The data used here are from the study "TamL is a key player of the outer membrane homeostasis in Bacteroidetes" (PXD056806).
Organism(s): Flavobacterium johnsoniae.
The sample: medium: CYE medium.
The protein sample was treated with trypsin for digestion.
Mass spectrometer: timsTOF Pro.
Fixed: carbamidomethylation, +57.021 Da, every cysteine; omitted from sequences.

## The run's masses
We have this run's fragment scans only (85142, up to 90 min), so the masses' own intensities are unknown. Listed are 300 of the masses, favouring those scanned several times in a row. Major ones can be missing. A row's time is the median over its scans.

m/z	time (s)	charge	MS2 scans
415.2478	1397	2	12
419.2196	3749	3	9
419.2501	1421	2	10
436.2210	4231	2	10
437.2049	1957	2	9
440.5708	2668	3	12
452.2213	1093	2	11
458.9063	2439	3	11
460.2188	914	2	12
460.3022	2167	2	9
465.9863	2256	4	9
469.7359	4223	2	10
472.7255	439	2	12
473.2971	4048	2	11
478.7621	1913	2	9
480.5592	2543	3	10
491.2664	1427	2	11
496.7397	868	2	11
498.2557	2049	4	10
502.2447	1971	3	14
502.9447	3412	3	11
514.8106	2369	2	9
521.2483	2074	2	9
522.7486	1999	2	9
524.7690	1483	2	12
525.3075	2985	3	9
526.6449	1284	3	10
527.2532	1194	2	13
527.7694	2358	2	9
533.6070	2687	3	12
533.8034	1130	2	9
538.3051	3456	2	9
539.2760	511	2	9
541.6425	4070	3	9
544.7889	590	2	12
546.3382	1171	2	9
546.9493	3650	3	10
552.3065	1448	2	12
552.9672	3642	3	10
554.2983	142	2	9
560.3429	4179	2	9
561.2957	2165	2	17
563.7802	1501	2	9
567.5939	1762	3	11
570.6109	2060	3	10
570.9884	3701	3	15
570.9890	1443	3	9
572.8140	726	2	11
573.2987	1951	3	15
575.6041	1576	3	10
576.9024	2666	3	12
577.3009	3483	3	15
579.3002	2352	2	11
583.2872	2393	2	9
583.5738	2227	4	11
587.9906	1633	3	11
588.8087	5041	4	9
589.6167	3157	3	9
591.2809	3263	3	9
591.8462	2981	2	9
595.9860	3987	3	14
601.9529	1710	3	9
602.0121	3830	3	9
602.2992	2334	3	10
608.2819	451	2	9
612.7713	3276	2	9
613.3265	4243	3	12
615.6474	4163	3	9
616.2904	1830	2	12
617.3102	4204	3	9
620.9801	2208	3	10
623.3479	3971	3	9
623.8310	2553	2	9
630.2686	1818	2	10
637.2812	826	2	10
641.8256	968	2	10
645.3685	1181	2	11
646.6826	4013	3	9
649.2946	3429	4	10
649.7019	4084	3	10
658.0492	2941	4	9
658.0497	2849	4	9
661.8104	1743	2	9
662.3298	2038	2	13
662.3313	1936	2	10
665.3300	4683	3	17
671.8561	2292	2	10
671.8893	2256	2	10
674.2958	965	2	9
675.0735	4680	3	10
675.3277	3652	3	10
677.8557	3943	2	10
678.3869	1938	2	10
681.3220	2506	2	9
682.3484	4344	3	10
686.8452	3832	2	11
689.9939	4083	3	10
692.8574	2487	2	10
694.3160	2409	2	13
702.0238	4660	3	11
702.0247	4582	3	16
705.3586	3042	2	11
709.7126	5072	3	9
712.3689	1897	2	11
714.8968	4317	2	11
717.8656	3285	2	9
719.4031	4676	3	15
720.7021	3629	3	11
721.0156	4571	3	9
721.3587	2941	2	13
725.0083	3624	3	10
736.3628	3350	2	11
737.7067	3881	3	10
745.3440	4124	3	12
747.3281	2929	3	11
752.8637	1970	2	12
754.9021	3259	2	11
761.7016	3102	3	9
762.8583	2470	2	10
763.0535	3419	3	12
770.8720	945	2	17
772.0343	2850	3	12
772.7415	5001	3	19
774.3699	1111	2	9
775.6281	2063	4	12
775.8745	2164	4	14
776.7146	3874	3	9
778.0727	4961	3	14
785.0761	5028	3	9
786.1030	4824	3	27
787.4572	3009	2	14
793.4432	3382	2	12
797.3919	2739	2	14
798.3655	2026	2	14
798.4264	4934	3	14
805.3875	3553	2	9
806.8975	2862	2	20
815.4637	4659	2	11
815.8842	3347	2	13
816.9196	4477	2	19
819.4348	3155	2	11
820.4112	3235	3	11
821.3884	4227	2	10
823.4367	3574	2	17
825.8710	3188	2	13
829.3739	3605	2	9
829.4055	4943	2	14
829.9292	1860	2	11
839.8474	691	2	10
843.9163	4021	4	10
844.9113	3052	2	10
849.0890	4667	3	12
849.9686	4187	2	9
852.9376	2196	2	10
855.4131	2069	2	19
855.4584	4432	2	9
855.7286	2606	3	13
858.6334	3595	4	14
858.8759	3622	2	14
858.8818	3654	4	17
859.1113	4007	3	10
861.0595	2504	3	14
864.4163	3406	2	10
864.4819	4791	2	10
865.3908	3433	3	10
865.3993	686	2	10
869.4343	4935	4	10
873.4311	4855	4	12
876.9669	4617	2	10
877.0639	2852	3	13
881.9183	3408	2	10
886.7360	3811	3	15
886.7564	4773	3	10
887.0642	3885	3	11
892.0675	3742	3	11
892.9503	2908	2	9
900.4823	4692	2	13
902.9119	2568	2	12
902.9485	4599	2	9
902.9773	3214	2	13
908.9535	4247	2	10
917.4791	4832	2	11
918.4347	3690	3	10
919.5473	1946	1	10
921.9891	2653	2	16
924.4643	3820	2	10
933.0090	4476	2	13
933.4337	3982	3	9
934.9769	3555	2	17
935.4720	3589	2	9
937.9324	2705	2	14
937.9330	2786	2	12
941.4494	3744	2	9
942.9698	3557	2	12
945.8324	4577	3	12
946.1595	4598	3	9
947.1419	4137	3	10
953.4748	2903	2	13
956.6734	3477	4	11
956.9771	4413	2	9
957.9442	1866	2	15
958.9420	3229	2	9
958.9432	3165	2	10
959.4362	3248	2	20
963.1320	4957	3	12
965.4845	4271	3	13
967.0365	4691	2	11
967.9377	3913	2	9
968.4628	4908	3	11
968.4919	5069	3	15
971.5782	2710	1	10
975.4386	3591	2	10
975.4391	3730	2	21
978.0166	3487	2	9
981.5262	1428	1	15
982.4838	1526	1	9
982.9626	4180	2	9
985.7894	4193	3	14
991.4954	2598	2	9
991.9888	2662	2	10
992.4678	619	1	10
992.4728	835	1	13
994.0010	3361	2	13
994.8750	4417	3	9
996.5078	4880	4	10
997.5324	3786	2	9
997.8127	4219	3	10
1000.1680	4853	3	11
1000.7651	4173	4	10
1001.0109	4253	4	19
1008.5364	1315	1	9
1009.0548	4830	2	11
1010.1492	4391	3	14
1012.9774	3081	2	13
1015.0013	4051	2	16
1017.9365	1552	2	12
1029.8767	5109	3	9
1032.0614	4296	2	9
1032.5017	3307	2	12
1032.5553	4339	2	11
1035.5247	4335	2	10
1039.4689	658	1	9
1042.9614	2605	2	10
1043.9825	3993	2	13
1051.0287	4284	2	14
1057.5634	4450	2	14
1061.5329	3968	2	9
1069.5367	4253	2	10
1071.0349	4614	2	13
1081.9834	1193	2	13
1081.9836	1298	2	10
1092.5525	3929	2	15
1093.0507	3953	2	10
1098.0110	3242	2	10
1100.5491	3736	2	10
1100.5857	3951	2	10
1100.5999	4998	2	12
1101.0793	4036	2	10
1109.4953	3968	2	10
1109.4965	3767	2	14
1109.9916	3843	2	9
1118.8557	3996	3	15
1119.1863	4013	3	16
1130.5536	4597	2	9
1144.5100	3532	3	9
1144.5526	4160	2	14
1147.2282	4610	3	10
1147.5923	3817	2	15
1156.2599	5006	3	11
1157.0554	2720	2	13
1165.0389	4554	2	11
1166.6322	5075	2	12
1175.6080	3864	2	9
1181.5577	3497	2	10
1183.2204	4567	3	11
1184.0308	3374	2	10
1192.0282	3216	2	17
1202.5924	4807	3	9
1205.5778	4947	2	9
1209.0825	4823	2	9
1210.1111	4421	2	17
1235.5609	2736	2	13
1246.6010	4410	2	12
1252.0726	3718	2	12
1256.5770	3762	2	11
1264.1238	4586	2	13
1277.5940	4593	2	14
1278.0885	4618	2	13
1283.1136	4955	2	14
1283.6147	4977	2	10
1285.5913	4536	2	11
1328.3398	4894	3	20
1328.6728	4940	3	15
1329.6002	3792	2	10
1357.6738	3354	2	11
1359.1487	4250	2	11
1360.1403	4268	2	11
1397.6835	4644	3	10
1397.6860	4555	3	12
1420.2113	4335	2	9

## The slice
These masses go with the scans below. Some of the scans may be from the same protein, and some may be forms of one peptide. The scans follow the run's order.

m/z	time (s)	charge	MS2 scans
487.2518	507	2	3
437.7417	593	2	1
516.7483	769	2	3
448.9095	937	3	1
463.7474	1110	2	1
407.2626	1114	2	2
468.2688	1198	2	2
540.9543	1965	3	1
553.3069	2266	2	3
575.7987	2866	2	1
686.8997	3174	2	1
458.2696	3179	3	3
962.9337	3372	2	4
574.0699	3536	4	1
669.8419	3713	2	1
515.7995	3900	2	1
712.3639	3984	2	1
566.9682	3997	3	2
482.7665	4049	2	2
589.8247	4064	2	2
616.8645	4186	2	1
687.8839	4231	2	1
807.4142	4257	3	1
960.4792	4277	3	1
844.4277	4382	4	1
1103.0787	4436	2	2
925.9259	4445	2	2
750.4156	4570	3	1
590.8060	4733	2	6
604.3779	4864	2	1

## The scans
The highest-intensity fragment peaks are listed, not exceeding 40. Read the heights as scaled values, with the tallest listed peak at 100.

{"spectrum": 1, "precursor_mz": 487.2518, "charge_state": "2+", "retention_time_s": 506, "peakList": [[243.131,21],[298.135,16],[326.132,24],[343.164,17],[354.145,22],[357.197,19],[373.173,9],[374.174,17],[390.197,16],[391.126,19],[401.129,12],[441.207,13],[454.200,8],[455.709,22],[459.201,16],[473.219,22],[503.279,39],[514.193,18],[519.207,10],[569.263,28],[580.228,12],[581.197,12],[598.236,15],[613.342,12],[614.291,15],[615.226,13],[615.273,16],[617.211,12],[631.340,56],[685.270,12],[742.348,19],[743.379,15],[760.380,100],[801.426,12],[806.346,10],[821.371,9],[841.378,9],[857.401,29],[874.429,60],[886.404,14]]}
First choice: VNEQIENK
Confidence: confident, 99%
Protein: GCN5-related N-acetyltransferase (Fjoh_2015, A5FIB9)
Interpreted peaks:
760.38,y6
874.43,y7
631.34,y5
503.28,y4
857.40,y7-NH3
326.13,b3-NH3
243.13,IE internal
343.16,b3
390.20,y3
613.34,y5-H2O
373.17,y3-NH3
454.20,b4-NH3

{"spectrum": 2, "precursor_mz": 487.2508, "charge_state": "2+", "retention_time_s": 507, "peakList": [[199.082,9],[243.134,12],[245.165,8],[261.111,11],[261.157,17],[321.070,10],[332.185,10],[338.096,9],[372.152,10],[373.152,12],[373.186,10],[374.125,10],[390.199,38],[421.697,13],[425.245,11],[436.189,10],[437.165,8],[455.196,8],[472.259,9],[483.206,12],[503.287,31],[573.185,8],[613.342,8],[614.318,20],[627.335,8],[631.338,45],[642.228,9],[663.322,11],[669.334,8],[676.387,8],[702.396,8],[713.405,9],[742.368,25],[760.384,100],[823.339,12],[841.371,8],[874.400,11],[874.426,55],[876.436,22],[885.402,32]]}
The same precursor as scan 1 and at about the same time. Recurring here: that scan's y3, y4, y5, y6 and y7.
First choice: VNEQIENK
Confidence: confident, 99%
Protein: GCN5-related N-acetyltransferase (Fjoh_2015, A5FIB9)
Interpreted peaks:
760.38,y6
874.43,y7
631.34,y5
390.20,y3
503.29,y4
742.37,y6-H2O
614.32,y5-NH3
261.16,y2
243.13,IE internal
372.15,NEQ internal

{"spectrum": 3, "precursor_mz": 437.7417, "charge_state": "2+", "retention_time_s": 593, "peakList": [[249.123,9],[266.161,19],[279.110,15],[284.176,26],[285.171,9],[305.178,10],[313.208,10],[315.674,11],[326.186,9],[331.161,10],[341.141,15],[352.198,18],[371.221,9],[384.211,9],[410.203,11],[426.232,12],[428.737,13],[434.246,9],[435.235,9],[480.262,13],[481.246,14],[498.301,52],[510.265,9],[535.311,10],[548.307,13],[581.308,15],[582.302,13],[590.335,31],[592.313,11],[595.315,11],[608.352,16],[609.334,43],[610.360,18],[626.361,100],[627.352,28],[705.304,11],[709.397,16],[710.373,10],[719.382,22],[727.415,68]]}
First choice: FTQTLHK
Confidence: fairly confident, 95%
Protein: Hypothetical lipoprotein (Fjoh_2958, A5FFP7)
Interpreted peaks:
626.36,y5
727.42,y6
498.30,y4
609.33,y5-NH3
284.18,y2
266.16,y2-H2O
352.20,TLH internal
608.35,y5-H2O
709.40,y6-H2O
428.74,parent-H2O 2+
710.37,b6-H2O
331.16,TQT internal
249.12,b2

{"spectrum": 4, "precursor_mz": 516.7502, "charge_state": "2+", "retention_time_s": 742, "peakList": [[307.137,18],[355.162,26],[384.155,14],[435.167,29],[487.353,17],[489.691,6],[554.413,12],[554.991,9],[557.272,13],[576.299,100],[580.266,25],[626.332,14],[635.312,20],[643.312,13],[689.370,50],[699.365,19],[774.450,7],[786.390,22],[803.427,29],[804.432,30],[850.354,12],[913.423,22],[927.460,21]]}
First choice: DNNISVNEK
Confidence: confident, 99%
Protein: Transcriptional regulator, LacI family (Fjoh_1615, A5FJH4)
Interpreted peaks:
576.30,y5
689.37,y6
804.43,y7 M+1
803.43,y7
786.39,y7-NH3
643.31,b6

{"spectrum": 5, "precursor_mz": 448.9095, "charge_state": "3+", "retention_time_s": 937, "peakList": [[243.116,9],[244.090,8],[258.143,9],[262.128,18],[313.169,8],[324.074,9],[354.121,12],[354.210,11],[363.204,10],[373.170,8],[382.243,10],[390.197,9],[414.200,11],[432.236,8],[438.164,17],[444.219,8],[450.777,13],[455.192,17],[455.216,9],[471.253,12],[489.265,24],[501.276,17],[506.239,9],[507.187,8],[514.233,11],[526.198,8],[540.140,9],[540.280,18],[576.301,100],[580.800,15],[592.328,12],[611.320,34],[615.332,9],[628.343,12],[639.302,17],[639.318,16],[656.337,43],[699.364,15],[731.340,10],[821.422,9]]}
First choice: ALKDNNISVNEK
Confidence: fairly confident, 90%
Protein: Transcriptional regulator, LacI family (Fjoh_1615, A5FJH4)
Interpreted peaks:
576.30,y5
656.34,b6
489.27,y4
639.32,b6-NH3
580.80,y10 2+
471.25,y4-H2O
628.34,y11-H2O 2+
258.14,y2-H2O
390.20,y3
373.17,y3-NH3

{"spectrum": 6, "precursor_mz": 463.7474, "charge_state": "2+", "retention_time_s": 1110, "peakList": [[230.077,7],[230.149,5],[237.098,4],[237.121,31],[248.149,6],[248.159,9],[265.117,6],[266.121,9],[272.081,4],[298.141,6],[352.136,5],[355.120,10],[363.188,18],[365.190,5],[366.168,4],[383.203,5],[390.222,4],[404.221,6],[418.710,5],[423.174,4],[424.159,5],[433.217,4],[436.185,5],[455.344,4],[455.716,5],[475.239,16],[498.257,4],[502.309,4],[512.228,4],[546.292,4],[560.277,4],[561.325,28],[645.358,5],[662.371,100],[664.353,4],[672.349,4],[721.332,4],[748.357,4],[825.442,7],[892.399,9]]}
First choice: TYTVVDTK
Confidence: confident, 99%
Protein: YceI-like domain-containing protein (SAMN05444388_101122, A0A1M5FVA0)
Interpreted peaks:
662.37,y6
237.12,a2
561.33,y5
363.19,y3
248.16,y2
825.44,y7
404.22,y7-H2O 2+
265.12,b2
230.15,y2-H2O
645.36,y6-NH3
546.29,b5-H2O
366.17,b3

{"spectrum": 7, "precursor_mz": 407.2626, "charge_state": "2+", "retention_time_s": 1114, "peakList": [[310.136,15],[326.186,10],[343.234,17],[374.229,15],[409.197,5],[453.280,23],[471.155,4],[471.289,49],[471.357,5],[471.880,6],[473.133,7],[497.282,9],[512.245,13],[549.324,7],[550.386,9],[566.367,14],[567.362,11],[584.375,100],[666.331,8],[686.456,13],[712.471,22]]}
First choice: TKIPNLK
Confidence: confident, 99%
Protein: Haloacid dehalogenase domain protein hydrolase (Fjoh_0862, A5FLL7)
Interpreted peaks:
584.38,y5
471.29,y4
453.28,y4-H2O
712.47,y6
343.23,b3

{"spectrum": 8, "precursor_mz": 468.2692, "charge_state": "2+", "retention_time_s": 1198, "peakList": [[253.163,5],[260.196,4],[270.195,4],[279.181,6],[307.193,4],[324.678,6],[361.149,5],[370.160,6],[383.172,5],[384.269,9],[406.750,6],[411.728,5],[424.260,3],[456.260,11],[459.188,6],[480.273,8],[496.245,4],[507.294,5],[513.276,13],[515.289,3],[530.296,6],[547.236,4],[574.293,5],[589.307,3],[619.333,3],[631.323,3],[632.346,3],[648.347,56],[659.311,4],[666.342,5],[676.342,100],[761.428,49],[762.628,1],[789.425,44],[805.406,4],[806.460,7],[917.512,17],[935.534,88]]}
First choice: LRADGYLK
Confidence: confident, 99%
Protein: Transcriptional regulator, LacI family (Fjoh_1615, A5FJH4)
Interpreted peaks:
676.34,b6
935.53,parent
648.35,y6-H2O
761.43,a7
789.43,b7
513.28,b5
456.26,b4
480.27,y4
253.16,b2-NH3
411.73,y7 2+
666.34,y6
659.31,b6-NH3
270.20,b2
805.41,y7-NH3
260.20,y2
496.25,b5-NH3

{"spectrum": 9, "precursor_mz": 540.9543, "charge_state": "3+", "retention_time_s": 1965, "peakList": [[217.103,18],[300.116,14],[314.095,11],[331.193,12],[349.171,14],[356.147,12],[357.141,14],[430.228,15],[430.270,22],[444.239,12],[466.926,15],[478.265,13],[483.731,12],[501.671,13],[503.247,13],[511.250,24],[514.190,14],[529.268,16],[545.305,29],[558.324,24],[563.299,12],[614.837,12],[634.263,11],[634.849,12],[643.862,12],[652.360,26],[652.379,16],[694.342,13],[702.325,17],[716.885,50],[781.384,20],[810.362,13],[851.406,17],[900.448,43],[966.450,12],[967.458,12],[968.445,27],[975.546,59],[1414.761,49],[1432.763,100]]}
First choice: STEGTGIANLTVKDSK
Confidence: fairly confident, 90%
Protein: YceI-like domain-containing protein (SAMN05444388_101122, A0A1M5FVA0)
Interpreted peaks:
1432.76,y14
975.55,y9
716.89,y14 2+
1414.76,y14-H2O
652.36,y13 2+
558.32,y5-H2O
430.23,VKDS internal
357.14,b4-H2O
300.12,b3-H2O
349.17,y3

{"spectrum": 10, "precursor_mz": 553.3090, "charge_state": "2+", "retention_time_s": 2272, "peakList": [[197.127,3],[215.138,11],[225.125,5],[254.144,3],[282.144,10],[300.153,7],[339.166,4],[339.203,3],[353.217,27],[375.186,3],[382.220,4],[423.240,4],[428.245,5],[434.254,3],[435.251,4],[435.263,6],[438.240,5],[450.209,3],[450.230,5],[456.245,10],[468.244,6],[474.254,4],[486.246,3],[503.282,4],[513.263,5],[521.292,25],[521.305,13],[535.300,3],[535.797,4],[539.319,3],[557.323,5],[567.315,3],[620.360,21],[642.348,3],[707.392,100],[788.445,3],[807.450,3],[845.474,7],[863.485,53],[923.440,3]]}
First choice: ELGVSVSTVSK
Confidence: confident, 99%
Protein: Transcriptional regulator, LacI family (Fjoh_1615, A5FJH4)
Interpreted peaks:
707.39,y7
863.49,y9
521.29,y5
620.36,y6
215.14,a2
282.14,b3-H2O
300.15,b3
845.47,y9-H2O
468.24,b5-H2O
225.13,b2-H2O
423.24,y9-H2O 2+
503.28,y5-H2O
434.25,y4
375.19,SVST internal
567.32,b6-H2O
788.45,y8-H2O

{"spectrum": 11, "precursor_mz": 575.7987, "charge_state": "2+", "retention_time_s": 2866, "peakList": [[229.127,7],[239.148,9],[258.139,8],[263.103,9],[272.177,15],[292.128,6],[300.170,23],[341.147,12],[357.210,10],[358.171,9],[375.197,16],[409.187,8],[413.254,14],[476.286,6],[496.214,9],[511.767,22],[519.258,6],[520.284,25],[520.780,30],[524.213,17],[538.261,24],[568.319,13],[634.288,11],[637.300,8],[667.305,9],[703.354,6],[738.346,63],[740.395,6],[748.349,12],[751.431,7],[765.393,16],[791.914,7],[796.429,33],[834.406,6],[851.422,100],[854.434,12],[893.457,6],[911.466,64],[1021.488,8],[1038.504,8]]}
First choice: IWIAEYNNK
Confidence: confident, 99%
Protein: GCN5-related N-acetyltransferase (Fjoh_2015, A5FIB9)
Interpreted peaks:
851.42,y7
738.35,y6
538.26,y4
300.17,b2
375.20,y3
272.18,a2
413.25,b3
358.17,y3-NH3
667.31,y5
519.26,y8 2+
834.41,y7-NH3

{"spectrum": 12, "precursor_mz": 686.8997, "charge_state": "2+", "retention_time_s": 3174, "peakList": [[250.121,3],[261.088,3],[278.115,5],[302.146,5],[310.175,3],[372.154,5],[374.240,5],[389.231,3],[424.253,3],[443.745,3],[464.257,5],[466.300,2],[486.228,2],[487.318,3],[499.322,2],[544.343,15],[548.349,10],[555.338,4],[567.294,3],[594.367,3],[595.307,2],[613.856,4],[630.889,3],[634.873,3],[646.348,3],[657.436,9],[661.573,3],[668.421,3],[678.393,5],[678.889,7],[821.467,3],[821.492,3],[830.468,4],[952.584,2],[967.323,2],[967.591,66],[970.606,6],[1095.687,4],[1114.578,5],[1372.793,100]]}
First choice: NYKPNVIGLNLK
Confidence: confident, 99%
Protein: Transcriptional regulator, LacI family (Fjoh_1615, A5FJH4)
Interpreted peaks:
1372.79,parent
967.59,y9
544.34,y5
548.35,y10 2+
657.44,y6
678.89,parent-NH3 2+ M+1
278.12,b2
374.24,y3
678.39,parent-NH3 2+
1095.69,y10
613.86,b11 2+
443.75,b8 2+
261.09,b2-NH3
250.12,a2
487.32,y4
424.25,PNVI internal
486.23,b4-NH3

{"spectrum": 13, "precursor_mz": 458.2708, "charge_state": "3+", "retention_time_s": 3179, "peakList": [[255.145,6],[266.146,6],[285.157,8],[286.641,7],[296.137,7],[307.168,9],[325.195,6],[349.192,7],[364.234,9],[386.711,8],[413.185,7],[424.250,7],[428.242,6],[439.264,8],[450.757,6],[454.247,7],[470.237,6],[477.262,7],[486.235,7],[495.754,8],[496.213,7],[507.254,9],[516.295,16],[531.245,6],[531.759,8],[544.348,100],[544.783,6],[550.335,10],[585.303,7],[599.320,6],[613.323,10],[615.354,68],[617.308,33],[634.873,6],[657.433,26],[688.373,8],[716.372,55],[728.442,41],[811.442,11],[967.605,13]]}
The same neutral mass as scan 12, at another charge and at about the same time. Recurring here: that scan's y5, y6 and y9.
First choice: NYKPNVIGLNLK
Confidence: fairly confident, 90%
Protein: Transcriptional regulator, LacI family (Fjoh_1615, A5FJH4)
Interpreted peaks:
544.35,y5
716.37,b6
617.31,b5
657.43,y6
967.61,y9
285.16,GLN internal
486.24,b4-NH3

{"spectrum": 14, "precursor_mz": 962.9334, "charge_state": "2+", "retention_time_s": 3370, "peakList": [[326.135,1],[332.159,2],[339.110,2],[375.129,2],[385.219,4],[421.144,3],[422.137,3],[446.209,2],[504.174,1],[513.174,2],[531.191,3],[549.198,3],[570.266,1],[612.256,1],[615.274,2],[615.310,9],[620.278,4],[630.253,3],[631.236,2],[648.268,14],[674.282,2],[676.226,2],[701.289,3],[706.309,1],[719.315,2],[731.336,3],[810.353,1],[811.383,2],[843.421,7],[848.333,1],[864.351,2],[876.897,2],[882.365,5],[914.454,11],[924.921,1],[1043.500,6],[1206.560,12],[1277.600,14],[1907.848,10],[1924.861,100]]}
First choice: SSMDQVAYEALDTETHK
Confidence: confident, 99%
Protein: YceI-like domain-containing protein (SAMN05444388_101122, A0A1M5FVA0)
Interpreted peaks:
1924.86,parent
648.27,b6
1277.60,y11
1206.56,y10
914.45,y8
615.31,y5
843.42,y7
1043.50,y9
882.37,b8
385.22,y3
531.19,b5-H2O
630.25,b6-H2O
701.29,b7-H2O
549.20,b5
631.24,b6-NH3
864.35,b8-H2O

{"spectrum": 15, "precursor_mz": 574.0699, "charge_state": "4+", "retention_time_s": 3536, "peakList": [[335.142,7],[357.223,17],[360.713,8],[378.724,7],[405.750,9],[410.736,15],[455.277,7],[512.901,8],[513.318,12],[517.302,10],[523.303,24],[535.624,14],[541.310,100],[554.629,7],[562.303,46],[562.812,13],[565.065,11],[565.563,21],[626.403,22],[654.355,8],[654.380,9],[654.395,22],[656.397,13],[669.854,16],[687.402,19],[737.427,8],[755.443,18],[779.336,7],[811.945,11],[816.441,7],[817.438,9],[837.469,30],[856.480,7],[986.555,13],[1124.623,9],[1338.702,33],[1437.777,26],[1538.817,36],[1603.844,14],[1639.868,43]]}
First choice: RLSPSLTTVSQHGIEIGEVAAK
Confidence: confident, 99%
Protein: Transcriptional regulator, LacI family (Fjoh_1615, A5FJH4)
Interpreted peaks:
541.31,b5
562.30,y11 2+
1639.87,y16
1538.82,y15
1338.70,y13
1437.78,y14
523.30,b5-H2O
654.40,b6
687.40,y7
755.44,b7
357.22,b3
669.85,y13 2+
986.56,y10
513.32,a5
517.30,y5
654.36,b12 2+
737.43,b7-H2O
856.48,b8
816.44,y8

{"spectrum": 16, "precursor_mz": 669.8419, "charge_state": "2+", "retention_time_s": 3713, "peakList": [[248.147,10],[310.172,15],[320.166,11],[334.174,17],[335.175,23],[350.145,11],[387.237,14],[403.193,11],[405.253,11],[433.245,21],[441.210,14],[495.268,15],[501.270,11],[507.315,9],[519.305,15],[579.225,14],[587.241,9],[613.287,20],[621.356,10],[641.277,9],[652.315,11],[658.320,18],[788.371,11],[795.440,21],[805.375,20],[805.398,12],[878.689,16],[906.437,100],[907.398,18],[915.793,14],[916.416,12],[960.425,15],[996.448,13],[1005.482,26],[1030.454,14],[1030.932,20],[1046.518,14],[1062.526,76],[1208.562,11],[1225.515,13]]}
First choice: IYGVTFGYQYK
Confidence: confident, 99%
Protein: Hypothetical lipoprotein (Fjoh_2958, A5FFP7)
Interpreted peaks:
906.44,y7
1062.53,y9
433.25,b4
613.29,y10 2+
658.32,y5
334.17,b3
310.17,y2
805.40,y6
788.37,y6-NH3
1208.56,y10-NH3
403.19,y6 2+

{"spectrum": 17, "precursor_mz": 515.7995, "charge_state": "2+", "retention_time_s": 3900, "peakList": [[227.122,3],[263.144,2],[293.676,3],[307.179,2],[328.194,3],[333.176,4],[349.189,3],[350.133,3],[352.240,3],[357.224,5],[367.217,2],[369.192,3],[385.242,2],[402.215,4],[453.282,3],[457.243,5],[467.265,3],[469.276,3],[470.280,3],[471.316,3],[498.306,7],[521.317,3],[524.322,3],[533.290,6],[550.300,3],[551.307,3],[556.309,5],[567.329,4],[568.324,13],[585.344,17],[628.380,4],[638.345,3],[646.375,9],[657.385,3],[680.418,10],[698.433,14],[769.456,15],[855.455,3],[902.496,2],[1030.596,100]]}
First choice: no confident match

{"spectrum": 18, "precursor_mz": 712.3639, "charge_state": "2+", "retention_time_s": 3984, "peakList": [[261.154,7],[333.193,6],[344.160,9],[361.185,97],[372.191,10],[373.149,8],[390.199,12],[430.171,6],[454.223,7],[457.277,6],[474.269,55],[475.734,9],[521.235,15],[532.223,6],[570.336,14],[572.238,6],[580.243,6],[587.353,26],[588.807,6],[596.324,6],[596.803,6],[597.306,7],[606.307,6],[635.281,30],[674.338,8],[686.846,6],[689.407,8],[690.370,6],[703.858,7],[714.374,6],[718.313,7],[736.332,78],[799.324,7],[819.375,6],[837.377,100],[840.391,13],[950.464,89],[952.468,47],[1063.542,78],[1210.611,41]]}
First choice: NVFLLTTNMQDK
Confidence: confident, 99%
Protein: GCN5-related N-acetyltransferase (Fjoh_2015, A5FIB9)
Interpreted peaks:
837.38,y7
361.19,b3
950.46,y8
736.33,y6
1063.54,y9
474.27,b4
1210.61,y10
635.28,y5
587.35,b5
521.24,y4
570.34,b5-NH3
390.20,y3
372.19,y3-H2O
344.16,b3-NH3
475.73,y8 2+
597.31,y10-H2O 2+ M+1
703.86,parent-NH3 2+
718.31,y6-H2O
333.19,a3
596.80,y10-H2O 2+
819.38,y7-H2O

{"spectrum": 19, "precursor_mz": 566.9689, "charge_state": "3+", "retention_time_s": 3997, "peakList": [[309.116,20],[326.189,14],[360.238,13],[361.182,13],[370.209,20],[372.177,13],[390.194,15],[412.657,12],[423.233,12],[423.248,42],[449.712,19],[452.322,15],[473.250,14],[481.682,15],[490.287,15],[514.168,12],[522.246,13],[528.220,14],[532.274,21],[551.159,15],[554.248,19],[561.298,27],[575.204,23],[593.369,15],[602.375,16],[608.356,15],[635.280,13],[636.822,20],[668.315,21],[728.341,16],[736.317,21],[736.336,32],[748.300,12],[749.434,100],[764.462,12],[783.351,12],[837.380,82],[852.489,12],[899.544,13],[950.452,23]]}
Against scan 18, the neutral mass is about 275.17 Da heavier. The peaks in common include scan 18's y3, y5, y6, y7 and y8. Shifted by that mass: that scan's b4 to 749.43 (b6 here).
First choice: FKNVFLLTTNMQDK
Confidence: fairly confident, 90%
Protein: GCN5-related N-acetyltransferase (Fjoh_2015, A5FIB9)
Interpreted peaks:
749.43,b6
837.38,y7
423.25,b7-NH3 2+
736.34,y6
561.30,parent-NH3 3+
950.45,y8
532.27,y9 2+
390.19,y3
635.28,y5

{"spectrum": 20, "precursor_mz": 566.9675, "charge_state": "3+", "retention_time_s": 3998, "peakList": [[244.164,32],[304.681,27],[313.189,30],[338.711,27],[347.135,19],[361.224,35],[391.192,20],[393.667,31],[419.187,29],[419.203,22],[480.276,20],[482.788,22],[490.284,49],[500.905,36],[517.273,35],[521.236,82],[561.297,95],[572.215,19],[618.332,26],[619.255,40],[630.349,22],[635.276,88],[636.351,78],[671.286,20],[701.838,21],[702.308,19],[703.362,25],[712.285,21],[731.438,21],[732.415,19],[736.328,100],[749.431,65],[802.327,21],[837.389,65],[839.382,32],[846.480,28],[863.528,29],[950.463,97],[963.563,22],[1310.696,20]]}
The same precursor as scan 19 and at about the same time. Shared peaks include that scan's b6, y5, y6, y7 and y8.
First choice: FKNVFLLTTNMQDK
Confidence: fairly confident, 90%
Protein: GCN5-related N-acetyltransferase (Fjoh_2015, A5FIB9)
Interpreted peaks:
736.33,y6
950.46,y8
561.30,parent-NH3 3+
635.28,y5
521.24,y4
636.35,b5
749.43,b6
837.39,y7
419.19,y7 2+
618.33,b5-H2O
703.36,y12-H2O 2+
963.56,b8
731.44,b6-H2O
347.14,TNM internal
732.42,b6-NH3

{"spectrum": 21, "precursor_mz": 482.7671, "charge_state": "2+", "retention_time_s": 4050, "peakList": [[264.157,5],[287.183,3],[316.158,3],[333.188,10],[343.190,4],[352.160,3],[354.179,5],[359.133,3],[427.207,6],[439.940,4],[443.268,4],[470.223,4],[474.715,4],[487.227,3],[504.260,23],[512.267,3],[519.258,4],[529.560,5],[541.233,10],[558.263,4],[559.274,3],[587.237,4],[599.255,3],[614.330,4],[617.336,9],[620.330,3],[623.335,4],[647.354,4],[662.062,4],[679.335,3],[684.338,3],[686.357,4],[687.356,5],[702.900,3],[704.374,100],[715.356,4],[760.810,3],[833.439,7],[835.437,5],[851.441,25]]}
First choice: LFSIGNWK
Confidence: confident, 99%
Protein: Hypothetical lipoprotein (Fjoh_2958, A5FFP7)
Interpreted peaks:
704.37,y6
851.44,y7
504.26,y4
333.19,y2
617.34,y5
833.44,y7-H2O
687.36,y6-NH3
686.36,y6-H2O
443.27,b4-H2O
614.33,b6-H2O
487.23,y4-NH3

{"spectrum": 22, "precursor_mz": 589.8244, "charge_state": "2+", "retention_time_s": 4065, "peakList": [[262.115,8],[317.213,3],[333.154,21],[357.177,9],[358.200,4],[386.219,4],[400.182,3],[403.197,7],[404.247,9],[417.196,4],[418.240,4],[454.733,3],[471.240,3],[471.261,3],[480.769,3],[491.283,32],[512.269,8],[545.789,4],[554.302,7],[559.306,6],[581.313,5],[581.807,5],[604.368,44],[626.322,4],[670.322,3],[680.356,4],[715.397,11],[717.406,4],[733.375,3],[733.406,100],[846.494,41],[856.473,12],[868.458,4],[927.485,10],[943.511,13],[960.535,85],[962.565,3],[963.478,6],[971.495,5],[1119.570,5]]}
First choice: AFNIELSSLGK
Confidence: confident, 99%
Protein: GCN5-related N-acetyltransferase (Fjoh_2015, A5FIB9)
Interpreted peaks:
733.41,y7
960.54,y9
604.37,y6
846.49,y8
491.28,y5
333.15,b3
943.51,y9-NH3
715.40,y7-H2O
357.18,NIE internal
404.25,y4
262.12,FN internal
554.30,y10 2+
581.31,parent-NH3 2+
417.20,ELSS internal
545.79,y10-NH3 2+
358.20,y7-H2O 2+
317.21,y3
480.77,y9 2+

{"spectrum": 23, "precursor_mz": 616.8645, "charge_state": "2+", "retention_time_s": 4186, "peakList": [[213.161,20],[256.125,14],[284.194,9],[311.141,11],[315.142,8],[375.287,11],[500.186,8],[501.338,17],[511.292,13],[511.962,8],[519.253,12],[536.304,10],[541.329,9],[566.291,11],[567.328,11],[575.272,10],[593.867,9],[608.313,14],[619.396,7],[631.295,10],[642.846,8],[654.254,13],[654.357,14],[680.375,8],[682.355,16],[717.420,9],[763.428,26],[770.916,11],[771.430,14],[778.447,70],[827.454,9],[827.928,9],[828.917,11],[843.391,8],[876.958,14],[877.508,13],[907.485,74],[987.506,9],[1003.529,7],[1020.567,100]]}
First choice: VLLEYNQLLK
Confidence: leaning, 70%
Next best: LVLYNELGAIK, doubtful, 30%
Protein: Predicted O-methyltransferase YrrM (SAMN05444388_101127, A0A1M5FVL0), if the peptide is right
Interpreted peaks (best match):
1020.57,y8
907.49,y7
778.45,y6
213.16,b2
501.34,y4
519.25,YNQL internal
567.33,y9 2+
1003.53,y8-NH3

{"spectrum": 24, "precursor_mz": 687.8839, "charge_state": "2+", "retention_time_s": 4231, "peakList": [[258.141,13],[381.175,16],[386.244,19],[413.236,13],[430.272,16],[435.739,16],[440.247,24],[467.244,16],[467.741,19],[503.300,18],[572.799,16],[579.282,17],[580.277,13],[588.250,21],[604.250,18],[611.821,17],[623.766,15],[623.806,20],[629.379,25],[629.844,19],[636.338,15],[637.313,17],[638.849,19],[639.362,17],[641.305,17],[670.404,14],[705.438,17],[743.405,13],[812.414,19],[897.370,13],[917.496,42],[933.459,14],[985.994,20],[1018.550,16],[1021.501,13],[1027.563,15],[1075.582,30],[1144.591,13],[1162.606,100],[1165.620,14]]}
First choice: VLSGTPDQILGFK
Confidence: fairly confident, 90%
Protein: Uncharacterized conserved protein YtfP, gamma-glutamylcyclotransferase (GGCT)/AIG2-like family (SAMN05444388_102471, A0A1M6WXV4)
Interpreted peaks:
1162.61,y11
917.50,y8
1075.58,y10
440.25,b5-H2O
629.84,y12-NH3 2+
705.44,y6
572.80,y11-H2O 2+
1018.55,y9
1144.59,y11-H2O

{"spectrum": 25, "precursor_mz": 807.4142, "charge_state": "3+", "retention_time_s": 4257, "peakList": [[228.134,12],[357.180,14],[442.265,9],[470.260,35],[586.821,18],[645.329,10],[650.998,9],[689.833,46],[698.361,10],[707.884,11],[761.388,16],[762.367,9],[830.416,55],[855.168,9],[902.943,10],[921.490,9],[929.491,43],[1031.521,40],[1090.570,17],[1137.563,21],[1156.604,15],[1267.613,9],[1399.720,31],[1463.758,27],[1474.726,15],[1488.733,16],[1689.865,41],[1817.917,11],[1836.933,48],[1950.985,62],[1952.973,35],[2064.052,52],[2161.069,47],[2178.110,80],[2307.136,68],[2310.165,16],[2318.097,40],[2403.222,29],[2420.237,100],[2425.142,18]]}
First choice: IENLNFFEKENLVNSMHTIK
Confidence: confident, 99%
Protein: GCN5-related N-acetyltransferase (Fjoh_2015, A5FIB9)
Interpreted peaks:
2420.24,parent
2178.11,y18
2307.14,y19
1950.99,y16
830.42,y7
2064.05,y17
1836.93,y15
2161.07,b18
689.83,b11 2+
929.49,y8
1689.87,y14
470.26,b4
1137.56,b19 2+
1156.60,y10
1474.73,b12-NH3
357.18,b3
228.13,NL internal
698.36,y6-H2O
442.27,a4

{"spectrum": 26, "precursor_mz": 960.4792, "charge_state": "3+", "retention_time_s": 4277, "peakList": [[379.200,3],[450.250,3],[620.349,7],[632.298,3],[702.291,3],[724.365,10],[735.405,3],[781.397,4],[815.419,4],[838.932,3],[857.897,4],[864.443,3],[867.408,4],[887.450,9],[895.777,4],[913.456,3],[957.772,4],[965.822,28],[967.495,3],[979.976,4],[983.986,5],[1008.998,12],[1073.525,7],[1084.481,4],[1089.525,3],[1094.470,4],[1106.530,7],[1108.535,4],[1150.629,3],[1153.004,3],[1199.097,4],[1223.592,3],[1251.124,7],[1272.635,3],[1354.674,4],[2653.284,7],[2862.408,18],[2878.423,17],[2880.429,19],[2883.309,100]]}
First choice: VVVGANHEDIIGDQLNVNEENGLAGFR
Confidence: fairly confident, 90%
Protein: Hypothetical lipoprotein (Fjoh_2958, A5FFP7)
Interpreted peaks:
1009.00,b19 2+
724.37,b14 2+
887.45,b17 2+
1106.53,y10
620.35,y6
1073.53,b20 2+
1251.12,b24 2+
857.90,y16-H2O 2+
450.25,y4

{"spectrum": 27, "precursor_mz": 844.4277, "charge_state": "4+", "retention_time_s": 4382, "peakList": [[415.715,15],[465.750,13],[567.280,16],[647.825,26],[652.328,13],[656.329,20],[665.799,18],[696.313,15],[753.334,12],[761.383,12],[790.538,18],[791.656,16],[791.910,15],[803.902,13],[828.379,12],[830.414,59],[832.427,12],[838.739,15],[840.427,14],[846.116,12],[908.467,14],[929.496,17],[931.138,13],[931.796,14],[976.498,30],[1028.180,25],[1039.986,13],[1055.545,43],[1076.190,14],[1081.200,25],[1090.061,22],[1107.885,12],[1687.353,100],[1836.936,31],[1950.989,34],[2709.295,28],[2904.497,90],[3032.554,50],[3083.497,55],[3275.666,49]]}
Against scan 25, this peptide measures about 954.46 Da heavier. The peaks in common include scan 25's y7, y8, y15 and y16.
First choice: VNEQIENKIENLNFFEKENLVNSMHTIK
Confidence: fairly confident, 90%
Protein: GCN5-related N-acetyltransferase (Fjoh_2015, A5FIB9)
Interpreted peaks:
2904.50,y24
830.41,y7
3032.55,y25
3275.67,y27
1950.99,y16
1836.94,y15
647.83,b11-NH3 2+
656.33,b11 2+
929.50,y8
567.28,b5-NH3
696.31,b6-NH3
415.72,y7 2+
908.47,b15-NH3 2+
931.14,y23 3+
761.38,b13-NH3 2+

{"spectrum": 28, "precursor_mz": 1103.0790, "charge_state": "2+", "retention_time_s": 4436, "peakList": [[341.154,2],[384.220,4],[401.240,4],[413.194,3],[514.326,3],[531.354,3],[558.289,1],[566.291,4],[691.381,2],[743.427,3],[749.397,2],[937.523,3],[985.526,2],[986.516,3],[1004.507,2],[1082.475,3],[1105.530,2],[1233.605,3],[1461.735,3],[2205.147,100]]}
First choice: TVLSLQTQTYSPHALWGFR
Confidence: fairly confident, 90%
Protein: Hypothetical lipoprotein (Fjoh_2958, A5FFP7)
Interpreted peaks:
2205.15,parent
401.24,b4
743.43,b7
514.33,b5
1233.61,y10
749.40,y6

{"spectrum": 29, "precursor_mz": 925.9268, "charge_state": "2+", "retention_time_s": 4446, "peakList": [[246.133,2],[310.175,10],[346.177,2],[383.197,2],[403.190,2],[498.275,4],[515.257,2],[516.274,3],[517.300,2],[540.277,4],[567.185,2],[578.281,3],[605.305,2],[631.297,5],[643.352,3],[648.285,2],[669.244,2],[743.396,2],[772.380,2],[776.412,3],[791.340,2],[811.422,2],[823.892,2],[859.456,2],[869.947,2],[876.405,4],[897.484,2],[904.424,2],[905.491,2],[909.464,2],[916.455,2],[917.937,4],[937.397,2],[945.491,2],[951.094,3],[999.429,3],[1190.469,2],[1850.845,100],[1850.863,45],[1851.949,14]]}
First choice: TPFGIDCSGFTQMVYK
Confidence: fairly confident, 90%
Protein: SH3 domain-containing protein (SAMN05444388_102141, A0A1M6XPC8)
Interpreted peaks:
310.18,y2
631.30,b6
540.28,y4
498.28,b5-H2O
516.27,b5
916.46,y7
791.34,b7
403.19,b4
346.18,b3

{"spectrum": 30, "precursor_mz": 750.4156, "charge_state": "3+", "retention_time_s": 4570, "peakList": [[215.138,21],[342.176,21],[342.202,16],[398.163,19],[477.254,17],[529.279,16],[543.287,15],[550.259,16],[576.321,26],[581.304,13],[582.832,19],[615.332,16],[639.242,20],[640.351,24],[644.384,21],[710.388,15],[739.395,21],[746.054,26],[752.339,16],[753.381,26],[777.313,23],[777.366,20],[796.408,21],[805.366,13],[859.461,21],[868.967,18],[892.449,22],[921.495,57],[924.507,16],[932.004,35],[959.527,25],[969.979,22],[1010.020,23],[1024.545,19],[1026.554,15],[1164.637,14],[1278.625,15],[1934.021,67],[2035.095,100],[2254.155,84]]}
First choice: TITAQNITEILNLDKGYVSR
Confidence: fairly confident, 90%
Protein: GCN5-related N-acetyltransferase (Fjoh_2015, A5FIB9)
Interpreted peaks:
2035.10,y18
1934.02,y17
932.00,y16 2+
215.14,b2
859.46,y15-NH3 2+
582.83,y10 2+
1164.64,y10
581.30,y5

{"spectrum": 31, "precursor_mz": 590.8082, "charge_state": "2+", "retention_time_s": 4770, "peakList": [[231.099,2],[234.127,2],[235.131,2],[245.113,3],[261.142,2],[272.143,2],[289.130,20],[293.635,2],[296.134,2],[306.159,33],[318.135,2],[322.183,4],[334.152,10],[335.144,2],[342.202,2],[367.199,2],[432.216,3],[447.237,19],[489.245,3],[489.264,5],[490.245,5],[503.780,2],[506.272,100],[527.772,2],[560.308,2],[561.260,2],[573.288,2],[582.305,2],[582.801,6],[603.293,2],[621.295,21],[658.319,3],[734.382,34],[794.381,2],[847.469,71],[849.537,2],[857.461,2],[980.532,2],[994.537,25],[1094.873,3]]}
First choice: WFLLDPSFR
Confidence: confident, 99%
Protein: GCN5-related N-acetyltransferase (Fjoh_2015, A5FIB9)
Interpreted peaks:
506.27,y4
847.47,y7
734.38,y6
306.16,a2
994.54,y8
621.30,y5
447.24,b3
334.15,b2
489.26,y8-NH3 2+
322.18,y2
489.25,y4-NH3
582.31,parent-NH3 2+
603.29,y5-H2O
342.20,LLD internal

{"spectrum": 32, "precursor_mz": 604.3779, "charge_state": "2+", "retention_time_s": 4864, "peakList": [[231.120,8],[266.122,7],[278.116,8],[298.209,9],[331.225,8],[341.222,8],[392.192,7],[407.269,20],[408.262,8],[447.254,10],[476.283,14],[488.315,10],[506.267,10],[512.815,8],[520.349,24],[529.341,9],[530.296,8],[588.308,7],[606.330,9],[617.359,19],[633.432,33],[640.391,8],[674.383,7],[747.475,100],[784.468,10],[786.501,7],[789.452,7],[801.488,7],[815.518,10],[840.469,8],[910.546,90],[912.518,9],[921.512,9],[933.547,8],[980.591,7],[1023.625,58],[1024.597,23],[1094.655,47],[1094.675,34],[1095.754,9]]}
First choice: IAIYNLLLFK
Confidence: confident, 99%
Protein: Hypothetical lipoprotein (Fjoh_2958, A5FFP7)
Interpreted peaks:
747.48,y6
910.55,y7
1023.63,y8
1094.66,y9
633.43,y5
520.35,y4
407.27,y3
784.47,b7-NH3
447.25,y7-NH3 2+
298.21,b3
801.49,b7

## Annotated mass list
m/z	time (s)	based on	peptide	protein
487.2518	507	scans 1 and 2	VNEQIENK	GCN5-related N-acetyltransferase (A5FIB9)
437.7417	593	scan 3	FTQTLHK	Hypothetical lipoprotein (A5FFP7)
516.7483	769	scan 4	DNNISVNEK	Transcriptional regulator, LacI family (A5FJH4)
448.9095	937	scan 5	ALKDNNISVNEK	Transcriptional regulator, LacI family (A5FJH4)
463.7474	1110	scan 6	TYTVVDTK	YceI-like domain-containing protein (A0A1M5FVA0)
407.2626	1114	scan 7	TKIPNLK	Haloacid dehalogenase domain protein hydrolase (A5FLL7)
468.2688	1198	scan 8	LRADGYLK	Transcriptional regulator, LacI family (A5FJH4)
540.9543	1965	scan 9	STEGTGIANLTVKDSK	YceI-like domain-containing protein (A0A1M5FVA0)
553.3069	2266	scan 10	ELGVSVSTVSK	Transcriptional regulator, LacI family (A5FJH4)
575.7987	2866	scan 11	IWIAEYNNK	GCN5-related N-acetyltransferase (A5FIB9)
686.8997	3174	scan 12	NYKPNVIGLNLK	Transcriptional regulator, LacI family (A5FJH4)
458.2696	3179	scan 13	NYKPNVIGLNLK	Transcriptional regulator, LacI family (A5FJH4)
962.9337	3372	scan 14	SSMDQVAYEALDTETHK	YceI-like domain-containing protein (A0A1M5FVA0)
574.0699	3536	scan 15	RLSPSLTTVSQHGIEIGEVAAK	Transcriptional regulator, LacI family (A5FJH4)
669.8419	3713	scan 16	IYGVTFGYQYK	Hypothetical lipoprotein (A5FFP7)
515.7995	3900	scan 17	no label	-
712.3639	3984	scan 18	NVFLLTTNMQDK	GCN5-related N-acetyltransferase (A5FIB9)
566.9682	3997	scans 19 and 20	FKNVFLLTTNMQDK	GCN5-related N-acetyltransferase (A5FIB9)
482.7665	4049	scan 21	LFSIGNWK	Hypothetical lipoprotein (A5FFP7)
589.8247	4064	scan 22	AFNIELSSLGK	GCN5-related N-acetyltransferase (A5FIB9)
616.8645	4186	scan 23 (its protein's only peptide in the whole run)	VLLEYNQLLK (uncertain)	Predicted O-methyltransferase YrrM (A0A1M5FVL0), if the peptide is right (rests on one peptide)
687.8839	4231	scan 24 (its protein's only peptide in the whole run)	VLSGTPDQILGFK	Uncharacterized conserved protein YtfP, gamma-glutamylcyclotransferase (GGCT)/AIG2-like family (A0A1M6WXV4) (rests on one peptide)
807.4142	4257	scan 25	IENLNFFEKENLVNSMHTIK	GCN5-related N-acetyltransferase (A5FIB9)
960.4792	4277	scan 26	VVVGANHEDIIGDQLNVNEENGLAGFR	Hypothetical lipoprotein (A5FFP7)
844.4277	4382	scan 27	VNEQIENKIENLNFFEKENLVNSMHTIK	GCN5-related N-acetyltransferase (A5FIB9)
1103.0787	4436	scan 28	TVLSLQTQTYSPHALWGFR	Hypothetical lipoprotein (A5FFP7)
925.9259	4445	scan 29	TPFGIDCSGFTQMVYK	SH3 domain-containing protein (A0A1M6XPC8)
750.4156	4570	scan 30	TITAQNITEILNLDKGYVSR	GCN5-related N-acetyltransferase (A5FIB9)
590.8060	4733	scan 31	WFLLDPSFR	GCN5-related N-acetyltransferase (A5FIB9)
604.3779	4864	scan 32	IAIYNLLLFK	Hypothetical lipoprotein (A5FFP7)

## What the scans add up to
- Scans 1, 2, 11, 18, 19, 20, 22, 25, 27, 30 and 31: 9 peptides of GCN5-related N-acetyltransferase (Fjoh_2015, A5FIB9). These scans cover residues 47-66, 88-98, 108-135, 202-210, 229-237 and 258-271 of its 306 residues.
- Scans 3, 16, 21, 26, 28 and 32: 6 peptides of Hypothetical lipoprotein (Fjoh_2958, A5FFP7). These scans cover residues 53-59, 126-135, 389-399, 452-459, 468-494 and 503-521 of its 609 residues.
- Scans 4, 5, 8, 10, 12, 13 and 15: 6 peptides of Transcriptional regulator, LacI family (Fjoh_1615, A5FJH4). These scans cover residues 13-23, 47-58, 201-220 and 286-307 of its 341 residues.
- Scans 6, 9 and 14: 3 peptides of YceI-like domain-containing protein (SAMN05444388_101122, A0A1M5FVA0). These scans cover residues 25-32, 50-65 and 86-102 of its 187 residues.